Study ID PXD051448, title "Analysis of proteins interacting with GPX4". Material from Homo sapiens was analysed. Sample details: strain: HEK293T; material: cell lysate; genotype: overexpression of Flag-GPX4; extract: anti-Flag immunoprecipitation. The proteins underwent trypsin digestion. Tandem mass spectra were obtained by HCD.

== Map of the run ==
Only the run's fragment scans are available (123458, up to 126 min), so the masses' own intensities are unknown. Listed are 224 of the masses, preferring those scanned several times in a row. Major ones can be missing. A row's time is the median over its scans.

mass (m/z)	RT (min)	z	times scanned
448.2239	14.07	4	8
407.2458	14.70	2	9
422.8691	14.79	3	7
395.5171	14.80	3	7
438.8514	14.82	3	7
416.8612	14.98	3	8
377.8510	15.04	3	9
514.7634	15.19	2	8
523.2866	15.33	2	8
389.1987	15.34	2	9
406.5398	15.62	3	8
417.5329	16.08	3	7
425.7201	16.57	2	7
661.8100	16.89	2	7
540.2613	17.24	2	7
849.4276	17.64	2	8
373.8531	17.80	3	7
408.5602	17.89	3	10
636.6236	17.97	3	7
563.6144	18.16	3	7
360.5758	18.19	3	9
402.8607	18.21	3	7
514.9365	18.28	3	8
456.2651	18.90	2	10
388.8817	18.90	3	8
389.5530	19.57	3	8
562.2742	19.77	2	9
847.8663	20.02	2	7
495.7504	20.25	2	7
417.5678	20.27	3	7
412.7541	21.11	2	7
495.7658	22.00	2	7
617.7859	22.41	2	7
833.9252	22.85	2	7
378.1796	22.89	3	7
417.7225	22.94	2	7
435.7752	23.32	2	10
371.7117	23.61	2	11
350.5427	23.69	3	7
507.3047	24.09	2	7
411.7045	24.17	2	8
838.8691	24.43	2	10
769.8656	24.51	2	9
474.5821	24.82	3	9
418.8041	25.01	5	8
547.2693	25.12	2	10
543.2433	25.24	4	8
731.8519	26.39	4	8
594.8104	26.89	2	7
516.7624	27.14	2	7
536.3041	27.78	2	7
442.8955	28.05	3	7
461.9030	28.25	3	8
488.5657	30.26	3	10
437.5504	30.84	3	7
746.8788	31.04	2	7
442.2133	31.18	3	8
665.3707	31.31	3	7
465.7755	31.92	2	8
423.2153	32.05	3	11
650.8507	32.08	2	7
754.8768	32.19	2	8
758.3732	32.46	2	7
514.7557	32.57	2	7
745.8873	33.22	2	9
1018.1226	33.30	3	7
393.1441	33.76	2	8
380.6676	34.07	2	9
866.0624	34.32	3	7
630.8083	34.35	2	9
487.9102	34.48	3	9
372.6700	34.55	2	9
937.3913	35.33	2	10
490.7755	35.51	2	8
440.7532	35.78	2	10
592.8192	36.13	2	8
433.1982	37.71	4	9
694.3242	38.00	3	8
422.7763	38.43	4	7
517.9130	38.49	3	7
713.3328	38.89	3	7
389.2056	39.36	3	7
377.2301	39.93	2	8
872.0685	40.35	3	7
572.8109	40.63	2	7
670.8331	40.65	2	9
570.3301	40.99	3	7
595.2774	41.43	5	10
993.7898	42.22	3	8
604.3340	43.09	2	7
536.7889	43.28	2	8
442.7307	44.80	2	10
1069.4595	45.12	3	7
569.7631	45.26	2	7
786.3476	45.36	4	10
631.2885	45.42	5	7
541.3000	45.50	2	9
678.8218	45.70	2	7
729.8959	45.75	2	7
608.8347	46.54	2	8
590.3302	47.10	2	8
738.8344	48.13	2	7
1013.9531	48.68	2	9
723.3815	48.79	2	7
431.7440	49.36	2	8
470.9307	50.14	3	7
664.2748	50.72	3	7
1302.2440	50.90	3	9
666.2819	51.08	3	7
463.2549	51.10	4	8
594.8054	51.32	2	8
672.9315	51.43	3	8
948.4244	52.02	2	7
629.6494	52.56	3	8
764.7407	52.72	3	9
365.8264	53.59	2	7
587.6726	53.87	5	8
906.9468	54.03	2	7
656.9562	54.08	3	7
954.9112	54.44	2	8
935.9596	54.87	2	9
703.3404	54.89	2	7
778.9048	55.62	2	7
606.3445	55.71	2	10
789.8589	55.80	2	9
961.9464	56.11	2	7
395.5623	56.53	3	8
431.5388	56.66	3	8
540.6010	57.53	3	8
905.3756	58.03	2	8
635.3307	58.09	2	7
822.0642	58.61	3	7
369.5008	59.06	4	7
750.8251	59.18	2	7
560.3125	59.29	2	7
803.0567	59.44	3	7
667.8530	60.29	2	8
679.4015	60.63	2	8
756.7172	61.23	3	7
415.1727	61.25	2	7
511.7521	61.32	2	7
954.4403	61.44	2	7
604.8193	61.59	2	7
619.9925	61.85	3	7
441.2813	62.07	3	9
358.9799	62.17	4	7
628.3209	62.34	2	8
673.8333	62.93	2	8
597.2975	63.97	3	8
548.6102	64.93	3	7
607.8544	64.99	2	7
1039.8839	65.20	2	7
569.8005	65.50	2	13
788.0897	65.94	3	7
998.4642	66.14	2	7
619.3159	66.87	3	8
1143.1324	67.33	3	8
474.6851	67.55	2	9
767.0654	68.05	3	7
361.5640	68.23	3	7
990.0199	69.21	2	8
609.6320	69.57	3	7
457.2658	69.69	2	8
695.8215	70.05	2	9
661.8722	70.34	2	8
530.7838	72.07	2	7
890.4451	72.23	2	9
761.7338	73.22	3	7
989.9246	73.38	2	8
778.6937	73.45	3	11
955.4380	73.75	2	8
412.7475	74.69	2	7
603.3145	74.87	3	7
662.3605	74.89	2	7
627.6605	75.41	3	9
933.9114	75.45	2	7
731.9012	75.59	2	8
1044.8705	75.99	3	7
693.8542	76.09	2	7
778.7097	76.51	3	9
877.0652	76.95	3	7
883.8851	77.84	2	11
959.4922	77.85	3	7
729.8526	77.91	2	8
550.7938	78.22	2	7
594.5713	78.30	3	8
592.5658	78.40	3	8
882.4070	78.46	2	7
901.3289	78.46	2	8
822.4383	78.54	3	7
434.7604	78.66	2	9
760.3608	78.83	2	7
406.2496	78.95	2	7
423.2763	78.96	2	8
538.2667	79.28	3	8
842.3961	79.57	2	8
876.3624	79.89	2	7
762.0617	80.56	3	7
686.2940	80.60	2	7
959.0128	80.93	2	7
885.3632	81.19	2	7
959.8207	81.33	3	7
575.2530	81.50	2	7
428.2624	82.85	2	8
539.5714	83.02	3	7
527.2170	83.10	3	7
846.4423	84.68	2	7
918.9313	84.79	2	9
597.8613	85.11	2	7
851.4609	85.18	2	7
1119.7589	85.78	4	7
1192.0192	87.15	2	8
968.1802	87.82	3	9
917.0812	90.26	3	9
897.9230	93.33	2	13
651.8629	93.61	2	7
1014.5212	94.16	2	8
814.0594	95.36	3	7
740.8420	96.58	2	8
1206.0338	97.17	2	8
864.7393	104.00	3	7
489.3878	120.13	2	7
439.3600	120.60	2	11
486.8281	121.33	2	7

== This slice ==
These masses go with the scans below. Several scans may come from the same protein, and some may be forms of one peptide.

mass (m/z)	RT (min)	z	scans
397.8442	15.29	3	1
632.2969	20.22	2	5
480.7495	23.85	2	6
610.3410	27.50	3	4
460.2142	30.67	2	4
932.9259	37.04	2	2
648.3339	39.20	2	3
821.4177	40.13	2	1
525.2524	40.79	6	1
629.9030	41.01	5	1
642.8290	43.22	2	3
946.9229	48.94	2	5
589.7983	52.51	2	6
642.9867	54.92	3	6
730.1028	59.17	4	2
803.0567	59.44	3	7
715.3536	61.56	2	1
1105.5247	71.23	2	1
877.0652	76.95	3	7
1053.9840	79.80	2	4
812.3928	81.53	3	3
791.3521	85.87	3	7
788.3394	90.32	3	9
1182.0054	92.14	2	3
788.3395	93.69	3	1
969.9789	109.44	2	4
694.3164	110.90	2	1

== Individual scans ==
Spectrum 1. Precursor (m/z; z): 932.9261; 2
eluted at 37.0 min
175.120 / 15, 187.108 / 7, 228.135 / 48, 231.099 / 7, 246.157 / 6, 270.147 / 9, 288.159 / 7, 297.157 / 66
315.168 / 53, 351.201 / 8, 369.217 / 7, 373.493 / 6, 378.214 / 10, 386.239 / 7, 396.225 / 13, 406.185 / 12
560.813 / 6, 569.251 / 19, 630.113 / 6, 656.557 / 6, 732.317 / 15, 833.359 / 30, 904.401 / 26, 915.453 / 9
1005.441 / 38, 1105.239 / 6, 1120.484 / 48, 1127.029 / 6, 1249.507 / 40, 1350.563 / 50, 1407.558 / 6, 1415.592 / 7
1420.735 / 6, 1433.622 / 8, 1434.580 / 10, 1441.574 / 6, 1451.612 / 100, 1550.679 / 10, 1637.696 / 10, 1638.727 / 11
Sequences that fit:
#1 LNSVTTEDTATYYC(cam)AR, probability 99%
Matched peaks:
- 1451.612: y12
- 297.157: b3-H2O
- 315.168: b3
- 1350.563: y11
- 228.135: b2
- 1120.484: y9
- 1249.507: y10
- 1005.441: y8
- 833.359: y6
- 904.401: y7
- 569.251: y4
- 175.120: y1
- 732.317: y5
- 396.225: b4-H2O
- 406.185: y3
- 1550.679: y13
- 1637.696: y14
- 1434.580: y12-NH3
- 1433.622: y12-H2O
- 187.108: int SV
- 231.099: int TE
- 246.157: y2

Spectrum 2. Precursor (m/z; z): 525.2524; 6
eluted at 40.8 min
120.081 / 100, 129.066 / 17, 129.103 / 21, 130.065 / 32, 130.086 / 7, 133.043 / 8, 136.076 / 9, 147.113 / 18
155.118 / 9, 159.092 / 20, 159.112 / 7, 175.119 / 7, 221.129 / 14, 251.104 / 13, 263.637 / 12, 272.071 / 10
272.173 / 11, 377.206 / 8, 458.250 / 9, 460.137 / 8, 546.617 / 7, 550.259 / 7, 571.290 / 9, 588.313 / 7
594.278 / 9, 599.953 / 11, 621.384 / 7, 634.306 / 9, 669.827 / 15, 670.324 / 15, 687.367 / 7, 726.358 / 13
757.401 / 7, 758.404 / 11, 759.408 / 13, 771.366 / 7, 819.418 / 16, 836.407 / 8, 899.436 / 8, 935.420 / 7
Sequences that fit:
#1 KEKWQQGN(deam)TFTC(cam)SVLHEGLHNHHTEK, probability 35%
#2 KEKWQ(deam)QGNTFTC(cam)SVLHEGLHNHHTEK, probability 10%
#3 KEKWQQ(deam)GNTFTC(cam)SVLHEGLHNHHTEK, probability 10%
#4 KEKWQQGNTFTC(cam)SVLHEGLHNHHTEK picked at isotope +1, probability 5%
A deamidated peptide is hard to tell from a heavier isotope of the unmodified one.
Matched peaks (first sequence):
- 120.081: immonium F
- 129.103: y1-H2O
- 159.092: immonium W
- 147.113: y1
- 819.418: y14^2
- 670.324: y11^2 iso1
- 669.827: y11^2
- 726.358: y12^2
- 599.953: y15^3
- 634.306: y5-NH3
- 133.043: immonium C(cam)
- 899.436: y15^2
- 377.206: y3
- 546.617: y14^3
- 130.086: y1-NH3

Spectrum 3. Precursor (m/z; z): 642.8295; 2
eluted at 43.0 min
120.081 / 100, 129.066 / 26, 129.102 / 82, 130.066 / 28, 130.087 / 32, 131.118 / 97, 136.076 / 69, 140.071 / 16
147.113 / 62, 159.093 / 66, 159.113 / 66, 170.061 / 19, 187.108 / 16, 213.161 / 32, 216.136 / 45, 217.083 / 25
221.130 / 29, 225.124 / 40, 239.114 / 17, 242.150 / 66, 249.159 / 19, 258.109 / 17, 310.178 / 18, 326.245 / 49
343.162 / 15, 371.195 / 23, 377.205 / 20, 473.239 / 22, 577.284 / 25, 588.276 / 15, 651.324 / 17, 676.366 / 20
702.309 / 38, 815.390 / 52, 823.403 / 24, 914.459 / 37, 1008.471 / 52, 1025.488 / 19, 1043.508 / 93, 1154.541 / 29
Sequences that fit:
#1 LQEVLNDYYK, probability 99%
Protein: Protein LTV1 homolog (LTV1, Q96GA3)
Matched peaks:
- 1043.508: y8
- 129.102: y1-H2O
- 136.076: immonium Y
- 242.150: b2
- 147.113: y1
- 815.390: y6
- 225.124: b2-NH3
- 702.309: y5
- 914.459: y7
- 130.087: y1-NH3
- 213.161: int VL
- 1154.541: y9-NH3
- 577.284: y9-H2O^2
- 371.195: b3
- 473.239: y3
- 1025.488: y8-H2O
- 310.178: y2
- 258.109: int QE
- 343.162: int LND
- 588.276: y4

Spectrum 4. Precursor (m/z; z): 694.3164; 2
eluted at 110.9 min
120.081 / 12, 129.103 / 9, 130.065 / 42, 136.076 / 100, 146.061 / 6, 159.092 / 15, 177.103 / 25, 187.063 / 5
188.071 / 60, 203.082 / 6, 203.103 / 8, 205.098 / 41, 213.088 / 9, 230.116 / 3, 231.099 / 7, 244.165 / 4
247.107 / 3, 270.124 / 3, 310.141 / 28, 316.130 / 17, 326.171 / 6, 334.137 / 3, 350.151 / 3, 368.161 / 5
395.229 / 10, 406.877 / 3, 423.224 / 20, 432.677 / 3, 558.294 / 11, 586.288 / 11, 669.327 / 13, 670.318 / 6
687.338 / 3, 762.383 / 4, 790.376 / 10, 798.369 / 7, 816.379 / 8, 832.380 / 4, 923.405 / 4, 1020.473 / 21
Sequences that fit:
#1 GFYPPDIYTEW, probability 99%
Matched peaks:
- 136.076: immonium Y
- 205.098: b2
- 310.141: int PPD
- 177.103: a2
- 1020.473: y8
- 423.224: int PPDI
- 316.130: y2-H2O
- 159.092: immonium W
- 120.081: immonium F
- 586.288: int PPDIY
- 790.376: b7
- 213.088: int PD
- 203.103: int TE-CO
- 231.099: int TE
- 326.171: int PDI
- 368.161: b3
- 762.383: a7
- 923.405: y7
- 687.338: int PPDIYT
- 350.151: b3-H2O
- 334.137: y2

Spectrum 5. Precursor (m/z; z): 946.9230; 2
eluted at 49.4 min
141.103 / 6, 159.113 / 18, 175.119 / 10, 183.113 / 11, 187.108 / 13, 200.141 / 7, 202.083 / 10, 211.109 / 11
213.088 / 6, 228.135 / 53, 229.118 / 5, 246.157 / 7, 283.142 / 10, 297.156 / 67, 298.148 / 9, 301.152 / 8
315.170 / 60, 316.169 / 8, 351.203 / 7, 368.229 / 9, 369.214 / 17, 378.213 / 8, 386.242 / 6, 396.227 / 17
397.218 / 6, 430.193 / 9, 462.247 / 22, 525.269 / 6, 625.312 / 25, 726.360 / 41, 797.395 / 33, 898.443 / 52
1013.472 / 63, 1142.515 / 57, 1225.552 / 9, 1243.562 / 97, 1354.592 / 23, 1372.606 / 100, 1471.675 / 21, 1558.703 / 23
Sequences that fit: no peptide assigned

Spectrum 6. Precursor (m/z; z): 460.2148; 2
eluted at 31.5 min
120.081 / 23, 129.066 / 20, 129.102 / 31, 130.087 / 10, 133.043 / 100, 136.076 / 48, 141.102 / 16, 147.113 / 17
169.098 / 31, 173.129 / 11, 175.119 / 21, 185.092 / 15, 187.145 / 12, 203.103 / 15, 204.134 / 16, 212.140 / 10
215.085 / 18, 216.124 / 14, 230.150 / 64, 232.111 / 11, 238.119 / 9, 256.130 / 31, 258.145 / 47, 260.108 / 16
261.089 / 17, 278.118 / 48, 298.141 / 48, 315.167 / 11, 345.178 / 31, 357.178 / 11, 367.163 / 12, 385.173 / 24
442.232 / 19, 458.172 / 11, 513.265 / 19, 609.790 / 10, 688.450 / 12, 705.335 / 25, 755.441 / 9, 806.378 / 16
Sequences that fit:
#1 (cam)-SLSPAEC(cam)V, probability 75%
Matched peaks:
- 133.043: immonium C(cam)
- 230.150: a2
- 278.118: y2
- 298.141: int PAE
- 258.145: b2
- 345.178: b3
- 256.130: int SPA
- 385.173: int SPAE
- 513.265: b5
- 442.232: b4
- 260.108: y2-H2O
- 458.172: int PAEC(cam)
- 238.119: int SPA-H2O

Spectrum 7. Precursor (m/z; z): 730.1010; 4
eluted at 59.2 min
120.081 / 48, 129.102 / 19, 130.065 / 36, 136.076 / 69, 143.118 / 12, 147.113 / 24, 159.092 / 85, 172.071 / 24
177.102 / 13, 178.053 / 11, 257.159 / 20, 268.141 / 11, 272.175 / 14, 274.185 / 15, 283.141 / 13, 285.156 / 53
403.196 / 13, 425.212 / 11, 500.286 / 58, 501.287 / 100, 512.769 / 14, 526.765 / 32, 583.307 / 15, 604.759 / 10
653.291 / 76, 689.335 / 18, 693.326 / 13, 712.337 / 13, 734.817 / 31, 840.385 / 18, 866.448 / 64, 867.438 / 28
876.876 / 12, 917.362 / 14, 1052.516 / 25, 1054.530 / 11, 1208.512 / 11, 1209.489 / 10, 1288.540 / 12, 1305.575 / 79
Sequences that fit:
#1 QRPGQGLEWIGNIYPSDSETHYNQK, probability 90%
Matched peaks:
- 159.092: immonium W
- 1305.575: y11
- 653.291: y11^2
- 136.076: immonium Y
- 866.448: b8
- 285.156: int IGN
- 526.765: b9^2
- 734.817: y12^2
- 1052.516: b9
- 172.071: int GN
- 147.113: y1
- 257.159: y2-H2O
- 129.102: y1-H2O
- 689.335: y5
- 583.307: b10^2
- 283.141: int PGQ
- 1288.540: y11-NH3
- 1208.512: y10
- 268.141: b2-NH3
- 425.212: b8-NH3^2
- 604.759: y10^2

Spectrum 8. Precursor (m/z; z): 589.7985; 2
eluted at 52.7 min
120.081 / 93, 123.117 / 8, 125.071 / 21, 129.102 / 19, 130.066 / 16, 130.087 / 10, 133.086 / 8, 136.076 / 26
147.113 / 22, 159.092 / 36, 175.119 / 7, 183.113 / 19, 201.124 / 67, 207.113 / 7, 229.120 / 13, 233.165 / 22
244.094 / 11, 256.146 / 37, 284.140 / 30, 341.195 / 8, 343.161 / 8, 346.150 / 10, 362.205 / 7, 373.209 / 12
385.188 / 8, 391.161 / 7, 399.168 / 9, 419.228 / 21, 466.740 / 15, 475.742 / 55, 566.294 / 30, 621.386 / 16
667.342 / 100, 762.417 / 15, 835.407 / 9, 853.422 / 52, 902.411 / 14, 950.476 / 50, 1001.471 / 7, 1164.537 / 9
Sequences that fit:
#1 EVPWTFGGGTK, probability 99%
Matched peaks:
- 667.342: y7
- 120.081: immonium F
- 201.124: a2
- 475.742: y9^2
- 853.422: y8
- 950.476: y9
- 256.146: int PW-CO
- 159.092: immonium W
- 566.294: y6
- 284.140: int PW
- 147.113: y1
- 419.228: y5
- 129.102: y1-H2O
- 466.740: y9-H2O^2
- 229.120: b2
- 130.087: y1-NH3
- 835.407: y8-H2O
- 385.188: int PWT
- 362.205: y4

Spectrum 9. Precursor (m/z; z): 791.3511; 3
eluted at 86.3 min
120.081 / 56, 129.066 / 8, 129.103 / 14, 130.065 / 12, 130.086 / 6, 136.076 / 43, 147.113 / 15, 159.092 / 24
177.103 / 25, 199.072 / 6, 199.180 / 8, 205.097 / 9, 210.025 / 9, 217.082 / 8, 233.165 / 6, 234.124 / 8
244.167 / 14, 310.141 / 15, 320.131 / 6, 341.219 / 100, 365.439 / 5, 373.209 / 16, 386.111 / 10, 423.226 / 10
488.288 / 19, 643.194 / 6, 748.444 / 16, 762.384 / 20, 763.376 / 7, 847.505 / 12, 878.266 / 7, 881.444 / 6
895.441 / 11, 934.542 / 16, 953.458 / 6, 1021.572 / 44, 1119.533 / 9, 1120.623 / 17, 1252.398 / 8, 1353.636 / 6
Sequences that fit:
#1 EC(cam)NPC(cam)GC(cam)TGSEVSSVFIFPPK, probability 99%
Matched peaks:
- 341.219: y3
- 120.081: immonium F
- 1021.572: y9
- 488.288: y4
- 373.209: int VSSV
- 934.542: y8
- 748.444: y6
- 147.113: y1
- 129.103: y1-H2O
- 244.167: y2
- 847.505: y7
- 386.111: b3-H2O
- 1252.398: b11
- 217.082: int SE
- 878.266: b7
- 643.194: b5-H2O
- 199.072: int SE-H2O
- 130.086: y1-NH3

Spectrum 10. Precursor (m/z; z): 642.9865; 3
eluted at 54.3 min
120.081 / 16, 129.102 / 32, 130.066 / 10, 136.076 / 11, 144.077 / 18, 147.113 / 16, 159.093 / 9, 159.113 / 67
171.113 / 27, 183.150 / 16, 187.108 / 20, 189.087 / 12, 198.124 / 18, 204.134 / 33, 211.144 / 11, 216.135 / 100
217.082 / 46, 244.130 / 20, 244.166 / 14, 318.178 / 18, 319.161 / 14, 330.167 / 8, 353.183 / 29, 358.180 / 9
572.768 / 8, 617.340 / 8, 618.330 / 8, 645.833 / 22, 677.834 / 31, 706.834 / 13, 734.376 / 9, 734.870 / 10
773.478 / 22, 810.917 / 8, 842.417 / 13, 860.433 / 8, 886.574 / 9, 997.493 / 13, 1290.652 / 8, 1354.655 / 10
Sequences that fit:
#1 (cam)-SVSELPIM(ox)HQDWLNGK, probability 65%
Matched peaks:
- 216.135: y4^2
- 217.082: int SE
- 204.134: y2
- 129.102: y1-H2O
- 677.834: y11^2
- 645.833: y11-CH4SO^2
- 187.108: y2-NH3
- 244.130: b2
- 318.178: y3
- 147.113: y1
- 183.150: int LP-CO
- 842.417: y14^2
- 997.493: y8
- 189.087: int SE-CO
- 211.144: int LP
- 1354.655: y11
- 734.376: y12^2
- 358.180: y6-NH3^2
- 159.093: immonium W
- 860.433: y7
- 330.167: int SEL
- 617.340: y5
- 572.768: y9^2

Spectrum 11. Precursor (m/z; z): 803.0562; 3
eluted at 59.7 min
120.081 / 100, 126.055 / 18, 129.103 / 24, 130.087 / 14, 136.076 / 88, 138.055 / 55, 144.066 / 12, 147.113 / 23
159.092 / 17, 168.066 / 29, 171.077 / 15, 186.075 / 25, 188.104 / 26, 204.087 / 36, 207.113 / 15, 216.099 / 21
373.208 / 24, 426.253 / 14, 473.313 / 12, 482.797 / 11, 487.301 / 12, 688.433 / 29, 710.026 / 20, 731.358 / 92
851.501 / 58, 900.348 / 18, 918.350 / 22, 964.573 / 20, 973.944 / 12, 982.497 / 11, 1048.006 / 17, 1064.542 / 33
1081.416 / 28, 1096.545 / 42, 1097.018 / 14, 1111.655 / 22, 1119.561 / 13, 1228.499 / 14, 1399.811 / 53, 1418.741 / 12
Sequences that fit:
#1 NTPPTM(ox)DTDGSYFLYSKLNVK, probability 90%
Matched peaks:
- 120.081: immonium F
- 731.358: y19^3
- 136.076: immonium Y
- 851.501: y7
- 1096.545: y19^2
- 1064.542: y19-CH4SO^2
- 688.433: y6
- 188.104: a2
- 129.103: y1-H2O
- 147.113: y1
- 1111.655: y9
- 216.099: b2
- 964.573: y8
- 1048.006: y18^2
- 426.253: y7^2
- 130.087: y1-NH3
- 473.313: y4
- 482.797: y8^2

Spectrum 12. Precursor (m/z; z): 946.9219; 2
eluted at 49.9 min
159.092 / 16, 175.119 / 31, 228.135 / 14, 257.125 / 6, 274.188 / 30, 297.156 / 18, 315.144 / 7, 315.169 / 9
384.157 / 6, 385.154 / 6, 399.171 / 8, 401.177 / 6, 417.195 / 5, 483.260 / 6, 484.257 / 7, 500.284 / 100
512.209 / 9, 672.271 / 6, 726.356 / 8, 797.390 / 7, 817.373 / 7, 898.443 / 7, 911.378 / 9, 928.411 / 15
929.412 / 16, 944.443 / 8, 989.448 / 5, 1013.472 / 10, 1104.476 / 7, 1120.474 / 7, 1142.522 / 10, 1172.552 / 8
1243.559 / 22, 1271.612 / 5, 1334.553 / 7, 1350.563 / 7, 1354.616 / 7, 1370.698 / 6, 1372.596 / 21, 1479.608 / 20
Sequences that fit:
#1 LNSVT(fo)TEDTATYYC(cam)AR, probability 40%
Matched peaks:
- 175.119: y1
- 1479.608: y12
- 297.156: b3-H2O
- 228.135: b2
- 315.169: b3
- 1120.474: y9
- 1350.563: y11
- 989.448: b9

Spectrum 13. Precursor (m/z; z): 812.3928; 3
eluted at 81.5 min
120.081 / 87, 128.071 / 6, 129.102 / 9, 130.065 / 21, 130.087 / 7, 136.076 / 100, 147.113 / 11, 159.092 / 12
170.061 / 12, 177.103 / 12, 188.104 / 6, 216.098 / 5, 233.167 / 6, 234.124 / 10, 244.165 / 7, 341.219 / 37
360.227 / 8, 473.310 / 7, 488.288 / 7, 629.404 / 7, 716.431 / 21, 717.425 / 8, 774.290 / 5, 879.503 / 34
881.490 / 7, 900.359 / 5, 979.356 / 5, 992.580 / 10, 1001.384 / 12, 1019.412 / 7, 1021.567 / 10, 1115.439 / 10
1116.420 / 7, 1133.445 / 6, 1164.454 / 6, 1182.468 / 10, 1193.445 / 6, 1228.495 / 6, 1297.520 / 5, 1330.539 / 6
Sequences that fit:
#1 NTPPTM(ox)DTDGSYFLYSK(fo)LNVK, probability 30%
Matched peaks:
- 136.076: immonium Y
- 120.081: immonium F
- 879.503: y7
- 716.431: y6
- 147.113: y1
- 1115.439: b11-H2O
- 992.580: y8
- 129.102: y1-H2O
- 360.227: y3
- 473.310: y4
- 1116.420: b11-NH3
- 629.404: y5
- 130.087: y1-NH3
- 188.104: a2
- 1133.445: b11
- 216.098: b2

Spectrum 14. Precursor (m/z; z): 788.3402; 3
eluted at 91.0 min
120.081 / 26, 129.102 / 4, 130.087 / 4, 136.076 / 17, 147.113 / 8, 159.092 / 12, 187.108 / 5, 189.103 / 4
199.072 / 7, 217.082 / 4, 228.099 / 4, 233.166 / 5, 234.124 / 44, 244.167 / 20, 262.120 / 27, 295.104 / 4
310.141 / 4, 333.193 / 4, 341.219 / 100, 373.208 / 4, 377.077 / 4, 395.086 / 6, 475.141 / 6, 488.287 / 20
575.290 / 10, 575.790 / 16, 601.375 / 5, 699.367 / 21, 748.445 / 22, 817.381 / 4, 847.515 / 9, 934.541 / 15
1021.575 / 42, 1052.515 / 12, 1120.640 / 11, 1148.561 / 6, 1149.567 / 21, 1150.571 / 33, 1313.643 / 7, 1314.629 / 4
Compared with scan 9, this peptide measures about 9.03 Da lighter. Shared peaks include that scan's y1, y2, y3, y4, y6, y7, y8 and y9.
Sequences that fit:
#1 EC(triox)NPC(cam)GC(cam)TGSEVSSVFIFPPK, probability 85%
Matched peaks:
- 341.219: y3
- 1021.575: y9
- 120.081: immonium F
- 748.445: y6
- 244.167: y2
- 488.287: y4
- 934.541: y8
- 1120.640: y10
- 847.515: y7
- 147.113: y1
- 199.072: int SE-H2O
- 395.086: b3
- 475.141: int PC(cam)GC(cam)
- 601.375: y5
- 187.108: int VS
- 217.082: int SE
- 377.077: b3-H2O
- 130.087: y1-NH3
- 373.208: int VSSV
- 129.102: y1-H2O

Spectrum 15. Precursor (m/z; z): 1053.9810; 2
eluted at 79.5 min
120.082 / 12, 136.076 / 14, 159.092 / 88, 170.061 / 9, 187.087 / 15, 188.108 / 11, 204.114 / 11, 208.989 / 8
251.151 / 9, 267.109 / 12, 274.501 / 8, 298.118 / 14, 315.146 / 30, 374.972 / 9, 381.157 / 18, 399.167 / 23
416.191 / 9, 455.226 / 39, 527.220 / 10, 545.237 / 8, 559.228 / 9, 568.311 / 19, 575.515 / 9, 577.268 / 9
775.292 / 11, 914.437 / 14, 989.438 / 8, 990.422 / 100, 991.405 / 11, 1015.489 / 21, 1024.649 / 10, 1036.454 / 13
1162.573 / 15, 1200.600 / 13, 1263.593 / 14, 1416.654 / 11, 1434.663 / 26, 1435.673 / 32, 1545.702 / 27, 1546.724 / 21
Sequences that fit:
#1 ETWQQGNTFTC(cam)SVLHEGL, probability 90%
Matched peaks:
- 159.092: immonium W
- 455.226: y4
- 1435.673: y13 iso1
- 315.146: int WQ
- 1545.702: y14-NH3
- 1434.663: y13
- 399.167: b3-H2O
- 1015.489: y9
- 568.311: y5
- 1162.573: y10
- 1263.593: y11
- 914.437: y8
- 120.082: immonium F
- 267.109: int HE
- 1416.654: y13-H2O
- 527.220: b4-H2O
- 251.151: int LH
- 416.191: int TWQ
- 545.237: b4

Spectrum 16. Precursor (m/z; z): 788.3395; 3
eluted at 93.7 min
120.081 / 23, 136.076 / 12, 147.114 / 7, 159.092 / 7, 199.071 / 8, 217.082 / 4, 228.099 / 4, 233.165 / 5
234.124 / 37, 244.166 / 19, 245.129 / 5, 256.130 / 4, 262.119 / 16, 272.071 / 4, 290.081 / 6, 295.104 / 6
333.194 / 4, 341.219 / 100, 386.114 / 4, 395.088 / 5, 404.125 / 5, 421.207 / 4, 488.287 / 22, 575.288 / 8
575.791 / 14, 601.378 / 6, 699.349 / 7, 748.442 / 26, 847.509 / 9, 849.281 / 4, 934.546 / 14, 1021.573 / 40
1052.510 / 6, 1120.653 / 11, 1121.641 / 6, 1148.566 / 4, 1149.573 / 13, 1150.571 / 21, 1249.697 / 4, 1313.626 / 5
Same precursor as scan 14, but 3 min later. A modification may sit on another residue here, which would move the fragments between the two sites. The peaks in common include scan 14's y3, y4, y5, y6, y7, y8, y9 and y10.
Sequences that fit:
#1 EC(cam)NPC(triox)GC(cam)TGSEVSSVFIFPPK, probability 80%
Matched peaks:
- 341.219: y3
- 1021.573: y9
- 748.442: y6
- 120.081: immonium F
- 488.287: y4
- 244.166: y2
- 934.546: y8
- 1120.653: y10
- 847.509: y7
- 199.071: int SE-H2O
- 147.114: y1
- 601.378: y5
- 290.081: b2
- 404.125: b3
- 245.129: int FP
- 386.114: b3-H2O
- 217.082: int SE
- 421.207: int SSVF
- 272.071: b2-H2O
- 1249.697: y11

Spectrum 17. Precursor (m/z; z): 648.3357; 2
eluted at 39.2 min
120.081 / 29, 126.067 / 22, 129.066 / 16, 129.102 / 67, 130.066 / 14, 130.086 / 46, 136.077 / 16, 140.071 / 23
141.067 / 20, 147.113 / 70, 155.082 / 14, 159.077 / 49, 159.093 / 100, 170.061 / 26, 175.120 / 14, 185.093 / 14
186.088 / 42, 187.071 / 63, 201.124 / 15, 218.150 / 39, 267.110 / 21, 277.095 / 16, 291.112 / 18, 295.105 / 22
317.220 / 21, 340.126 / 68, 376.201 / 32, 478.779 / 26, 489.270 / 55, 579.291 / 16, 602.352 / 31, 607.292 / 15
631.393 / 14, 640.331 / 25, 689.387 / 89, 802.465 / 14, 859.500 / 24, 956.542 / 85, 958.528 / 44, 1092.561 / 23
Sequences that fit:
#1 GEH(ox)PGLSIGDVAK, probability 90%
Protein: High mobility group protein B1 (HMGB1, P09429) (or a close relative)
Matched peaks:
- 689.387: y7
- 956.542: y10
- 147.113: y1
- 340.126: b3
- 129.102: y1-H2O
- 187.071: b2
- 489.270: y5
- 159.077: a2
- 130.086: y1-NH3
- 218.150: y2
- 602.352: y6
- 478.779: y10^2
- 859.500: y9
- 1092.561: y11-NH3
- 317.220: y3
- 579.291: a6
- 607.292: b6
- 201.124: y2-NH3
- 155.082: int PG
- 802.465: y8

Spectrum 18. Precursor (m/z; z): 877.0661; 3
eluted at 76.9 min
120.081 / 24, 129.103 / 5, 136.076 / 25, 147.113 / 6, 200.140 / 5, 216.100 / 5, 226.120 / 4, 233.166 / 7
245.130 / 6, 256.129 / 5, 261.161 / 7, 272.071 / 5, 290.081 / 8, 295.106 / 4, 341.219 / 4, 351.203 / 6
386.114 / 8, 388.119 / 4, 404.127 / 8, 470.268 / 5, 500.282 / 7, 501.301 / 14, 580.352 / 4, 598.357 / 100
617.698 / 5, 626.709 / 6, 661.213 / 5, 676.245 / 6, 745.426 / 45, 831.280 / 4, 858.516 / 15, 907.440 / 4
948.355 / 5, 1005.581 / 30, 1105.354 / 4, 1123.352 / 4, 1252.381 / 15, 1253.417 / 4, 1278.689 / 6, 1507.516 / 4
Against scan 9, the neutral mass is about 257.14 Da heavier. Shared peaks include that scan's b11 and y1. Moved by the same mass: that scan's y2 to 501.301 (y4 here), y3 to 598.357 (y5 here), y4 to 745.426 (y6 here), y6 to 1005.581 (y8 here), y9 to 1278.689 (y11 here).
Sequences that fit:
#1 EC(cam)NPC(cam)GC(cam)TGSEVSSVFIFPPK(fo)TK, probability 90%
Matched peaks:
- 598.357: y5
- 745.426: y6
- 1005.581: y8
- 120.081: immonium F
- 1252.381: b11
- 858.516: y7
- 501.301: y4
- 290.081: b2
- 404.127: b3
- 386.114: b3-H2O
- 261.161: int FI
- 233.166: int FI-CO
- 245.130: int FP
- 147.113: y1
- 351.203: int PPK(fo)
- 1278.689: y11
- 129.103: y1-H2O
- 272.071: b2-H2O
- 661.213: b5
- 1507.516: b14-H2O
- 580.352: y5-H2O
- 1123.352: b10
- 1105.354: b10-H2O

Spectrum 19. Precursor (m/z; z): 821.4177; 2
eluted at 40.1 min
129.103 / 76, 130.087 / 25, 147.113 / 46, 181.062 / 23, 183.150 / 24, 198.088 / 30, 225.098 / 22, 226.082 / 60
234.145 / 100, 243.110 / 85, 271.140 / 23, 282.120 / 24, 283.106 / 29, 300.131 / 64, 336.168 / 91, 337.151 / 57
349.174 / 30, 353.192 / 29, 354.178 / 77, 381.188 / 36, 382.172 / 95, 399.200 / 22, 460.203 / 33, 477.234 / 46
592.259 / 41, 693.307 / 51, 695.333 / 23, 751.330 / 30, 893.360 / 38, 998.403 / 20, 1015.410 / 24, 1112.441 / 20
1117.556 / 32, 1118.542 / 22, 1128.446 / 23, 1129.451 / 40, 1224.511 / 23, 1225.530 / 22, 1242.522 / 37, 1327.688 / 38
Sequences that fit:
#1 GANGVIIYNYQGTGSK, probability 90%
Protein: RING finger protein 148 (RNF148, Q8N7C7)
Matched peaks:
- 234.145: y2
- 382.172: b5-NH3
- 243.110: b3
- 129.103: y1-H2O
- 300.131: b4
- 226.082: b3-NH3
- 147.113: y1
- 381.188: b5-H2O
- 283.106: b4-NH3
- 130.087: y1-NH3
- 282.120: b4-H2O
- 271.140: int NGV
- 225.098: b3-H2O
- 399.200: b5

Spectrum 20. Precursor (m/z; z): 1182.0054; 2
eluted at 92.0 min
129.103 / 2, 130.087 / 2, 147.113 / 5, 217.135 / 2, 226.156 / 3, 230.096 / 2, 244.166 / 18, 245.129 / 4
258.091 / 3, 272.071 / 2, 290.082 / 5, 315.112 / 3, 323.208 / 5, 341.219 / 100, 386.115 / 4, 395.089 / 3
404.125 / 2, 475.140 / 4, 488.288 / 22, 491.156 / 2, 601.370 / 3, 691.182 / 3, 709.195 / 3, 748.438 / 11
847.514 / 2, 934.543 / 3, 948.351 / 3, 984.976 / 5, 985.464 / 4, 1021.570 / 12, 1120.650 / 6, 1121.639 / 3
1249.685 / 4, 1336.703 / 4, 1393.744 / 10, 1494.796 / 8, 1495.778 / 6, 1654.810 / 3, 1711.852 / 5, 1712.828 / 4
The same neutral mass as scan 14, in a different charge state. Shared peaks include scan 14's y3, y4, y5, y6, y7, y8, y9 and y10.
Sequences that fit:
#1 EC(triox)NPC(cam)GC(cam)TGSEVSSVFIFPPK, probability 85%
Matched peaks:
- 341.219: y3
- 488.288: y4
- 244.166: y2
- 1021.570: y9
- 748.438: y6
- 1393.744: y13
- 1494.796: y14
- 1120.650: y10
- 147.113: y1
- 984.976: y18^2
- 1711.852: y16
- 323.208: y3-H2O
- 1249.685: y11
- 245.129: int FP
- 1336.703: y12
- 934.543: y8
- 315.112: int PC(cam)G
- 395.089: b3
- 1654.810: y15
- 258.091: int PC(cam)
- 709.195: b6
- 691.182: b6-H2O
- 226.156: y2-H2O
- 601.370: y5
- 217.135: int FP-CO
- 230.096: int PC(cam)-CO
- 847.514: y7
- 130.087: y1-NH3
- 129.103: y1-H2O

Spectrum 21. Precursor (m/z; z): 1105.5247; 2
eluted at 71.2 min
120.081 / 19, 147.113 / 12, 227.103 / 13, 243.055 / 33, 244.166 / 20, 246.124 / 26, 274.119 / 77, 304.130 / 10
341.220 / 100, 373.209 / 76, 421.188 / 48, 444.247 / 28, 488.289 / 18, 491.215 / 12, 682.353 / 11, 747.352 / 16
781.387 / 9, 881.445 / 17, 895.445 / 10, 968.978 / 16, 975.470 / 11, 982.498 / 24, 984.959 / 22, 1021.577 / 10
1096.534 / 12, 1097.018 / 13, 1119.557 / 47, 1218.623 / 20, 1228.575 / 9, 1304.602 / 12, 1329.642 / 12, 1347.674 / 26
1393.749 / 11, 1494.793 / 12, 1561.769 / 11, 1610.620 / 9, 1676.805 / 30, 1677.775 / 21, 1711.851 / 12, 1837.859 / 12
Sequences that fit:
#1 SWFIDDVEVHTAQTHAPEK, probability 90%
Matched peaks:
- 274.119: b2
- 373.209: y3
- 421.188: b3
- 1119.557: y10
- 1676.805: y15
- 444.247: y4
- 1347.674: y12
- 246.124: a2
- 982.498: y9
- 1218.623: y11
- 120.081: immonium F
- 881.445: y8
- 968.978: y17^2
- 227.103: int PE
- 1097.018: parent-NH3^2
- 1837.859: b16
- 147.113: y1
- 1096.534: parent-H2O^2
- 491.215: int FIDD
- 1561.769: y14
- 682.353: y6
- 895.445: y16^2
- 1228.575: b10
- 781.387: y14^2

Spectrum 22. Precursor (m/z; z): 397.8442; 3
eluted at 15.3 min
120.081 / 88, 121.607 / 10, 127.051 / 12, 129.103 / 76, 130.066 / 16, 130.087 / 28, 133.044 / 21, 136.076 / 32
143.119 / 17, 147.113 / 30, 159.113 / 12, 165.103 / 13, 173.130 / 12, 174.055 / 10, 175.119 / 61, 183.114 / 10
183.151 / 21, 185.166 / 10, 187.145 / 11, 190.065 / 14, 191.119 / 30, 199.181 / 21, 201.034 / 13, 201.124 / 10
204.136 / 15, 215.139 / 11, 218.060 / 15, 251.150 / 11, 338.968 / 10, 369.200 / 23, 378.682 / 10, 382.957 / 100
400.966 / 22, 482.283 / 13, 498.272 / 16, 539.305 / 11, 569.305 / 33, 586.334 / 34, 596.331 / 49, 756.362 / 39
Sequences that fit:
#1 GC(cam)AFC(cam)GGLGHR, probability 99%
Protein: Probable ATP-dependent RNA helicase DDX41 (DDX41, Q9UJV9)
Matched peaks:
- 120.081: immonium F
- 175.119: y1
- 596.331: y6
- 756.362: y7
- 369.200: y3
- 133.044: immonium C(cam)
- 218.060: b2
- 190.065: a2
- 482.283: y4
- 539.305: y5
- 378.682: y7^2

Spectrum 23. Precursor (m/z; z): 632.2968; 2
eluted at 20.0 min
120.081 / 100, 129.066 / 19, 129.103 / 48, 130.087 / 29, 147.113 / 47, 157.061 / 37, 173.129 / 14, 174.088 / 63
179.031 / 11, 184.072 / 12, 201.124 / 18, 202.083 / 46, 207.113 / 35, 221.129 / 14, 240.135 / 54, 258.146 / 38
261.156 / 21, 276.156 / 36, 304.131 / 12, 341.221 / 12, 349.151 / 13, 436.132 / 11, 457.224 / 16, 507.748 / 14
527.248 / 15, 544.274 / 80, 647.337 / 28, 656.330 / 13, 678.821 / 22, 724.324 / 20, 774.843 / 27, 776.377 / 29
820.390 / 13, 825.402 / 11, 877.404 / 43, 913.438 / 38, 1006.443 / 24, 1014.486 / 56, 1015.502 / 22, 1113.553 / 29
Sequences that fit:
#1 GTVEGFEPADNK, probability 99%
Protein: Signal recognition particle 14 kDa protein (SRP14, P37108)
Matched peaks:
- 120.081: immonium F
- 544.274: y5
- 240.135: b3-H2O
- 129.103: y1-H2O
- 147.113: y1
- 877.404: y8
- 258.146: b3
- 130.087: y1-NH3
- 1006.443: y9
- 261.156: y2
- 527.248: y5-NH3
- 820.390: y7

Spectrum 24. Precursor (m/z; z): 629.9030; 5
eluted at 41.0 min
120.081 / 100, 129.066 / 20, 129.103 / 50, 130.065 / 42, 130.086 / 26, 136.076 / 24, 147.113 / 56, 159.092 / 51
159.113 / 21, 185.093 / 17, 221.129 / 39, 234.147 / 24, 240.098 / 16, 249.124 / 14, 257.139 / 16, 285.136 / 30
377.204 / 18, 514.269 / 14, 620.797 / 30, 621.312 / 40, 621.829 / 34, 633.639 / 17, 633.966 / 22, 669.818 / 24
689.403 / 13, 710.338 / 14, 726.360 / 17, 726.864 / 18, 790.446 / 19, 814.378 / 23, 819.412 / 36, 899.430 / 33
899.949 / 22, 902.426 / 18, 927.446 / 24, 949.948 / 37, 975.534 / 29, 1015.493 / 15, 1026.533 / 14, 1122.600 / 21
Sequences that fit:
#1 KEKWQQGNTFTC(cam)SVLHEGLHNHHTEK, probability 90%
Matched peaks:
- 120.081: immonium F
- 147.113: y1
- 159.092: immonium W
- 129.103: y1-H2O
- 949.948: y16^2
- 819.412: y14^2
- 899.430: y15^2
- 130.086: y1-NH3
- 669.818: y11^2
- 726.864: y12^2 iso1
- 902.426: y7
- 377.204: y3
- 726.360: y12^2
- 633.639: y16^3
- 1015.493: y8
- 514.269: y4
- 249.124: y4-NH3^2

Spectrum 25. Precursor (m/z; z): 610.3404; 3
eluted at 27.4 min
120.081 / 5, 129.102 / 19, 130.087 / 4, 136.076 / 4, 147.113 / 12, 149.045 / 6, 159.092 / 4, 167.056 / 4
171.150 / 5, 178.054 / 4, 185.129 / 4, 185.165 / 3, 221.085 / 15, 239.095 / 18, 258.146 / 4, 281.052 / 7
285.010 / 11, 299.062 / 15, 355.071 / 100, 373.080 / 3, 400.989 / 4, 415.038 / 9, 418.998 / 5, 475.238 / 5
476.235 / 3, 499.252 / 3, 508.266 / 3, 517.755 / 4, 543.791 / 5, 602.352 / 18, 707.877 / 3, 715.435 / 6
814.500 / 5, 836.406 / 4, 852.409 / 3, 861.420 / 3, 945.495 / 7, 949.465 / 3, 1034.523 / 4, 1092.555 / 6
Sequences that fit:
#1 REEKEETLVIPSTGIK, probability 90%
Protein: Protein LTV1 homolog (LTV1, Q96GA3)
Matched peaks:
- 129.102: y1-H2O
- 602.352: y6
- 147.113: y1
- 715.435: y7
- 814.500: y8
- 130.087: y1-NH3
- 508.266: b8^2
- 499.252: b8-H2O^2

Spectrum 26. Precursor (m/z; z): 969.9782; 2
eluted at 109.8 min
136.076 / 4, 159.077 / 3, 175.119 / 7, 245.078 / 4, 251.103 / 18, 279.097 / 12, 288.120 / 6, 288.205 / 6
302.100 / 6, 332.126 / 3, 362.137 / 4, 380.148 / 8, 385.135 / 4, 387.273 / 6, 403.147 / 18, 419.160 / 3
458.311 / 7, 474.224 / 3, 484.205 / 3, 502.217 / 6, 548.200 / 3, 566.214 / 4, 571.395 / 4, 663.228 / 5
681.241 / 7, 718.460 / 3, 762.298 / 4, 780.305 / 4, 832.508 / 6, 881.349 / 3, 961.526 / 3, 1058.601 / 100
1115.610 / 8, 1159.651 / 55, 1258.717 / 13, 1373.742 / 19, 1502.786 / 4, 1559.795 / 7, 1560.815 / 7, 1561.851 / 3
Sequences that fit:
#1 DYTGEDVTPQ(deam)NFLAVLR, probability 95%
Protein: Legumain (LGMN, Q99538)
Matched peaks:
- 1058.601: y9
- 1159.651: y10
- 1373.742: y12
- 403.147: int TGED
- 251.103: a2
- 1258.717: y11
- 279.097: b2
- 380.148: b3
- 458.311: y4
- 175.119: y1
- 681.241: b6
- 1559.795: y14
- 288.205: y2
- 302.100: int GED
- 288.120: int TGE
- 387.273: y3
- 832.508: y7
- 663.228: b6-H2O
- 1502.786: y13
- 136.076: immonium Y
- 362.137: b3-H2O
- 762.298: b7-H2O
- 245.078: int ED
- 571.395: y5
- 780.305: b7
- 566.214: b5
- 718.460: y6
- 419.160: b4-H2O
- 881.349: b8
- 159.077: int TG
- 548.200: b5-H2O

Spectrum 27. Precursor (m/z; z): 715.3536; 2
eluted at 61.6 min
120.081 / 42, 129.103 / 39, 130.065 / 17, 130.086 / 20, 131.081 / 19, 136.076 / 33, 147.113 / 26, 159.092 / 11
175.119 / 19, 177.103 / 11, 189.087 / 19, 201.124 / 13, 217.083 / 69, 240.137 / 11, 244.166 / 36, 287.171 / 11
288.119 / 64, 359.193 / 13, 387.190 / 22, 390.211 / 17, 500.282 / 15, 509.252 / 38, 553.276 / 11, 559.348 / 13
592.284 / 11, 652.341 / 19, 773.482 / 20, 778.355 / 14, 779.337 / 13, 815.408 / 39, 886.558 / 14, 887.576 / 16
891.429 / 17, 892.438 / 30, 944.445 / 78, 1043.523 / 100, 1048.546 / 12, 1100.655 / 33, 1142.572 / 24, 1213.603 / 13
Sequences that fit:
#1 SEAVVEYVFSGSR, probability 99%
Protein: Staphylococcal nuclease domain-containing protein 1 (SND1, Q7KZF4)
Matched peaks:
- 1043.523: y9
- 944.445: y8
- 217.083: b2
- 288.119: b3
- 120.081: immonium F
- 815.408: y7
- 136.076: immonium Y
- 1142.572: y10
- 387.190: b4
- 175.119: y1
- 189.087: a2
- 652.341: y6
- 778.355: b7
- 1213.603: y11
- 359.193: a4
- 553.276: y5

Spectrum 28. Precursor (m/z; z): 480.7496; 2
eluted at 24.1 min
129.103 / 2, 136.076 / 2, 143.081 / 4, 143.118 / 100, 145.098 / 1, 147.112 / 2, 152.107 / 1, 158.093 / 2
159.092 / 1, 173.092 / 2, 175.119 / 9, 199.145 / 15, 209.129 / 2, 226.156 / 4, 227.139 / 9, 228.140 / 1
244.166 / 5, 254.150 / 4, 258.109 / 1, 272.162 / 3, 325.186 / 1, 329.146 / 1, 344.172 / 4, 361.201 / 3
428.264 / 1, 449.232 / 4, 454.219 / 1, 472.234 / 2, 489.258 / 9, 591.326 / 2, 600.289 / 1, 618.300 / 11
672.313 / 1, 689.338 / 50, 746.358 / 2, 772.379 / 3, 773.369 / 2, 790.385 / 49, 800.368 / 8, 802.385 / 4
Sequences that fit:
#1 (cam)-LTAEQWR, probability 85%
Matched peaks:
- 143.118: a1
- 689.338: y5
- 790.385: y6
- 618.300: y4
- 489.258: y3
- 175.119: y1
- 244.166: a2
- 254.150: b2-H2O
- 344.172: y2-NH3
- 272.162: b2
- 361.201: y2
- 772.379: y6-H2O
- 158.093: y1-NH3
- 173.092: int TA
- 600.289: y4-H2O
- 258.109: int EQ
- 159.092: immonium W
- 672.313: y5-NH3
- 325.186: b3-H2O
- 329.146: int AEQ
- 145.098: int TA-CO

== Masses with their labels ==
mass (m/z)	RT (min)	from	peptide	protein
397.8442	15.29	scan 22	GC(cam)AFC(cam)GGLGHR	DDX41
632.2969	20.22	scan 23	GTVEGFEPADNK	SRP14
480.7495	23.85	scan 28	(cam)-LTAEQWR	-
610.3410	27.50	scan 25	REEKEETLVIPSTGIK	LTV1
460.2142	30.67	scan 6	(cam)-SLSPAEC(cam)V (uncertain)	-
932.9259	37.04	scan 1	LNSVTTEDTATYYC(cam)AR	-
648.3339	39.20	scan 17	GEH(ox)PGLSIGDVAK	HMGB1 (or a close relative)
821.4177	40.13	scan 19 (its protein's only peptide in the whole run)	GANGVIIYNYQGTGSK	RNF148 (rests on one peptide)
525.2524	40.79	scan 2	KEKWQQGN(deam)TFTC(cam)SVLHEGLHNHHTEK (only a guess)	-
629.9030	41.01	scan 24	KEKWQQGNTFTC(cam)SVLHEGLHNHHTEK	-
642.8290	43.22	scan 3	LQEVLNDYYK	LTV1
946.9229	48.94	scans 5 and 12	LNSVT(fo)TEDTATYYC(cam)AR (only a guess)	-
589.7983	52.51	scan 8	EVPWTFGGGTK	-
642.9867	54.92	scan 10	(cam)-SVSELPIM(ox)HQDWLNGK (uncertain)	-
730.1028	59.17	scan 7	QRPGQGLEWIGNIYPSDSETHYNQK	-
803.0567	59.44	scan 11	NTPPTM(ox)DTDGSYFLYSKLNVK	-
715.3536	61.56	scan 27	SEAVVEYVFSGSR	SND1
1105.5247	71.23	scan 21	SWFIDDVEVHTAQTHAPEK	-
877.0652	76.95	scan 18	EC(cam)NPC(cam)GC(cam)TGSEVSSVFIFPPK(fo)TK	-
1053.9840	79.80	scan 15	ETWQQGNTFTC(cam)SVLHEGL	-
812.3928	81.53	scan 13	NTPPTM(ox)DTDGSYFLYSK(fo)LNVK (only a guess)	-
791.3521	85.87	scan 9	EC(cam)NPC(cam)GC(cam)TGSEVSSVFIFPPK	-
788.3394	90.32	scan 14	EC(triox)NPC(cam)GC(cam)TGSEVSSVFIFPPK	-
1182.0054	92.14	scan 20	EC(triox)NPC(cam)GC(cam)TGSEVSSVFIFPPK	-
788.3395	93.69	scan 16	EC(cam)NPC(triox)GC(cam)TGSEVSSVFIFPPK (uncertain)	-
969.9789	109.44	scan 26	DYTGEDVTPQ(deam)NFLAVLR	LGMN
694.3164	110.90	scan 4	GFYPPDIYTEW	-

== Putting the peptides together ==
- Scans 3 and 25: 2 peptides of Protein LTV1 homolog (LTV1, Q96GA3). These scans cover residues 93-108 and 294-303 of its 475 residues.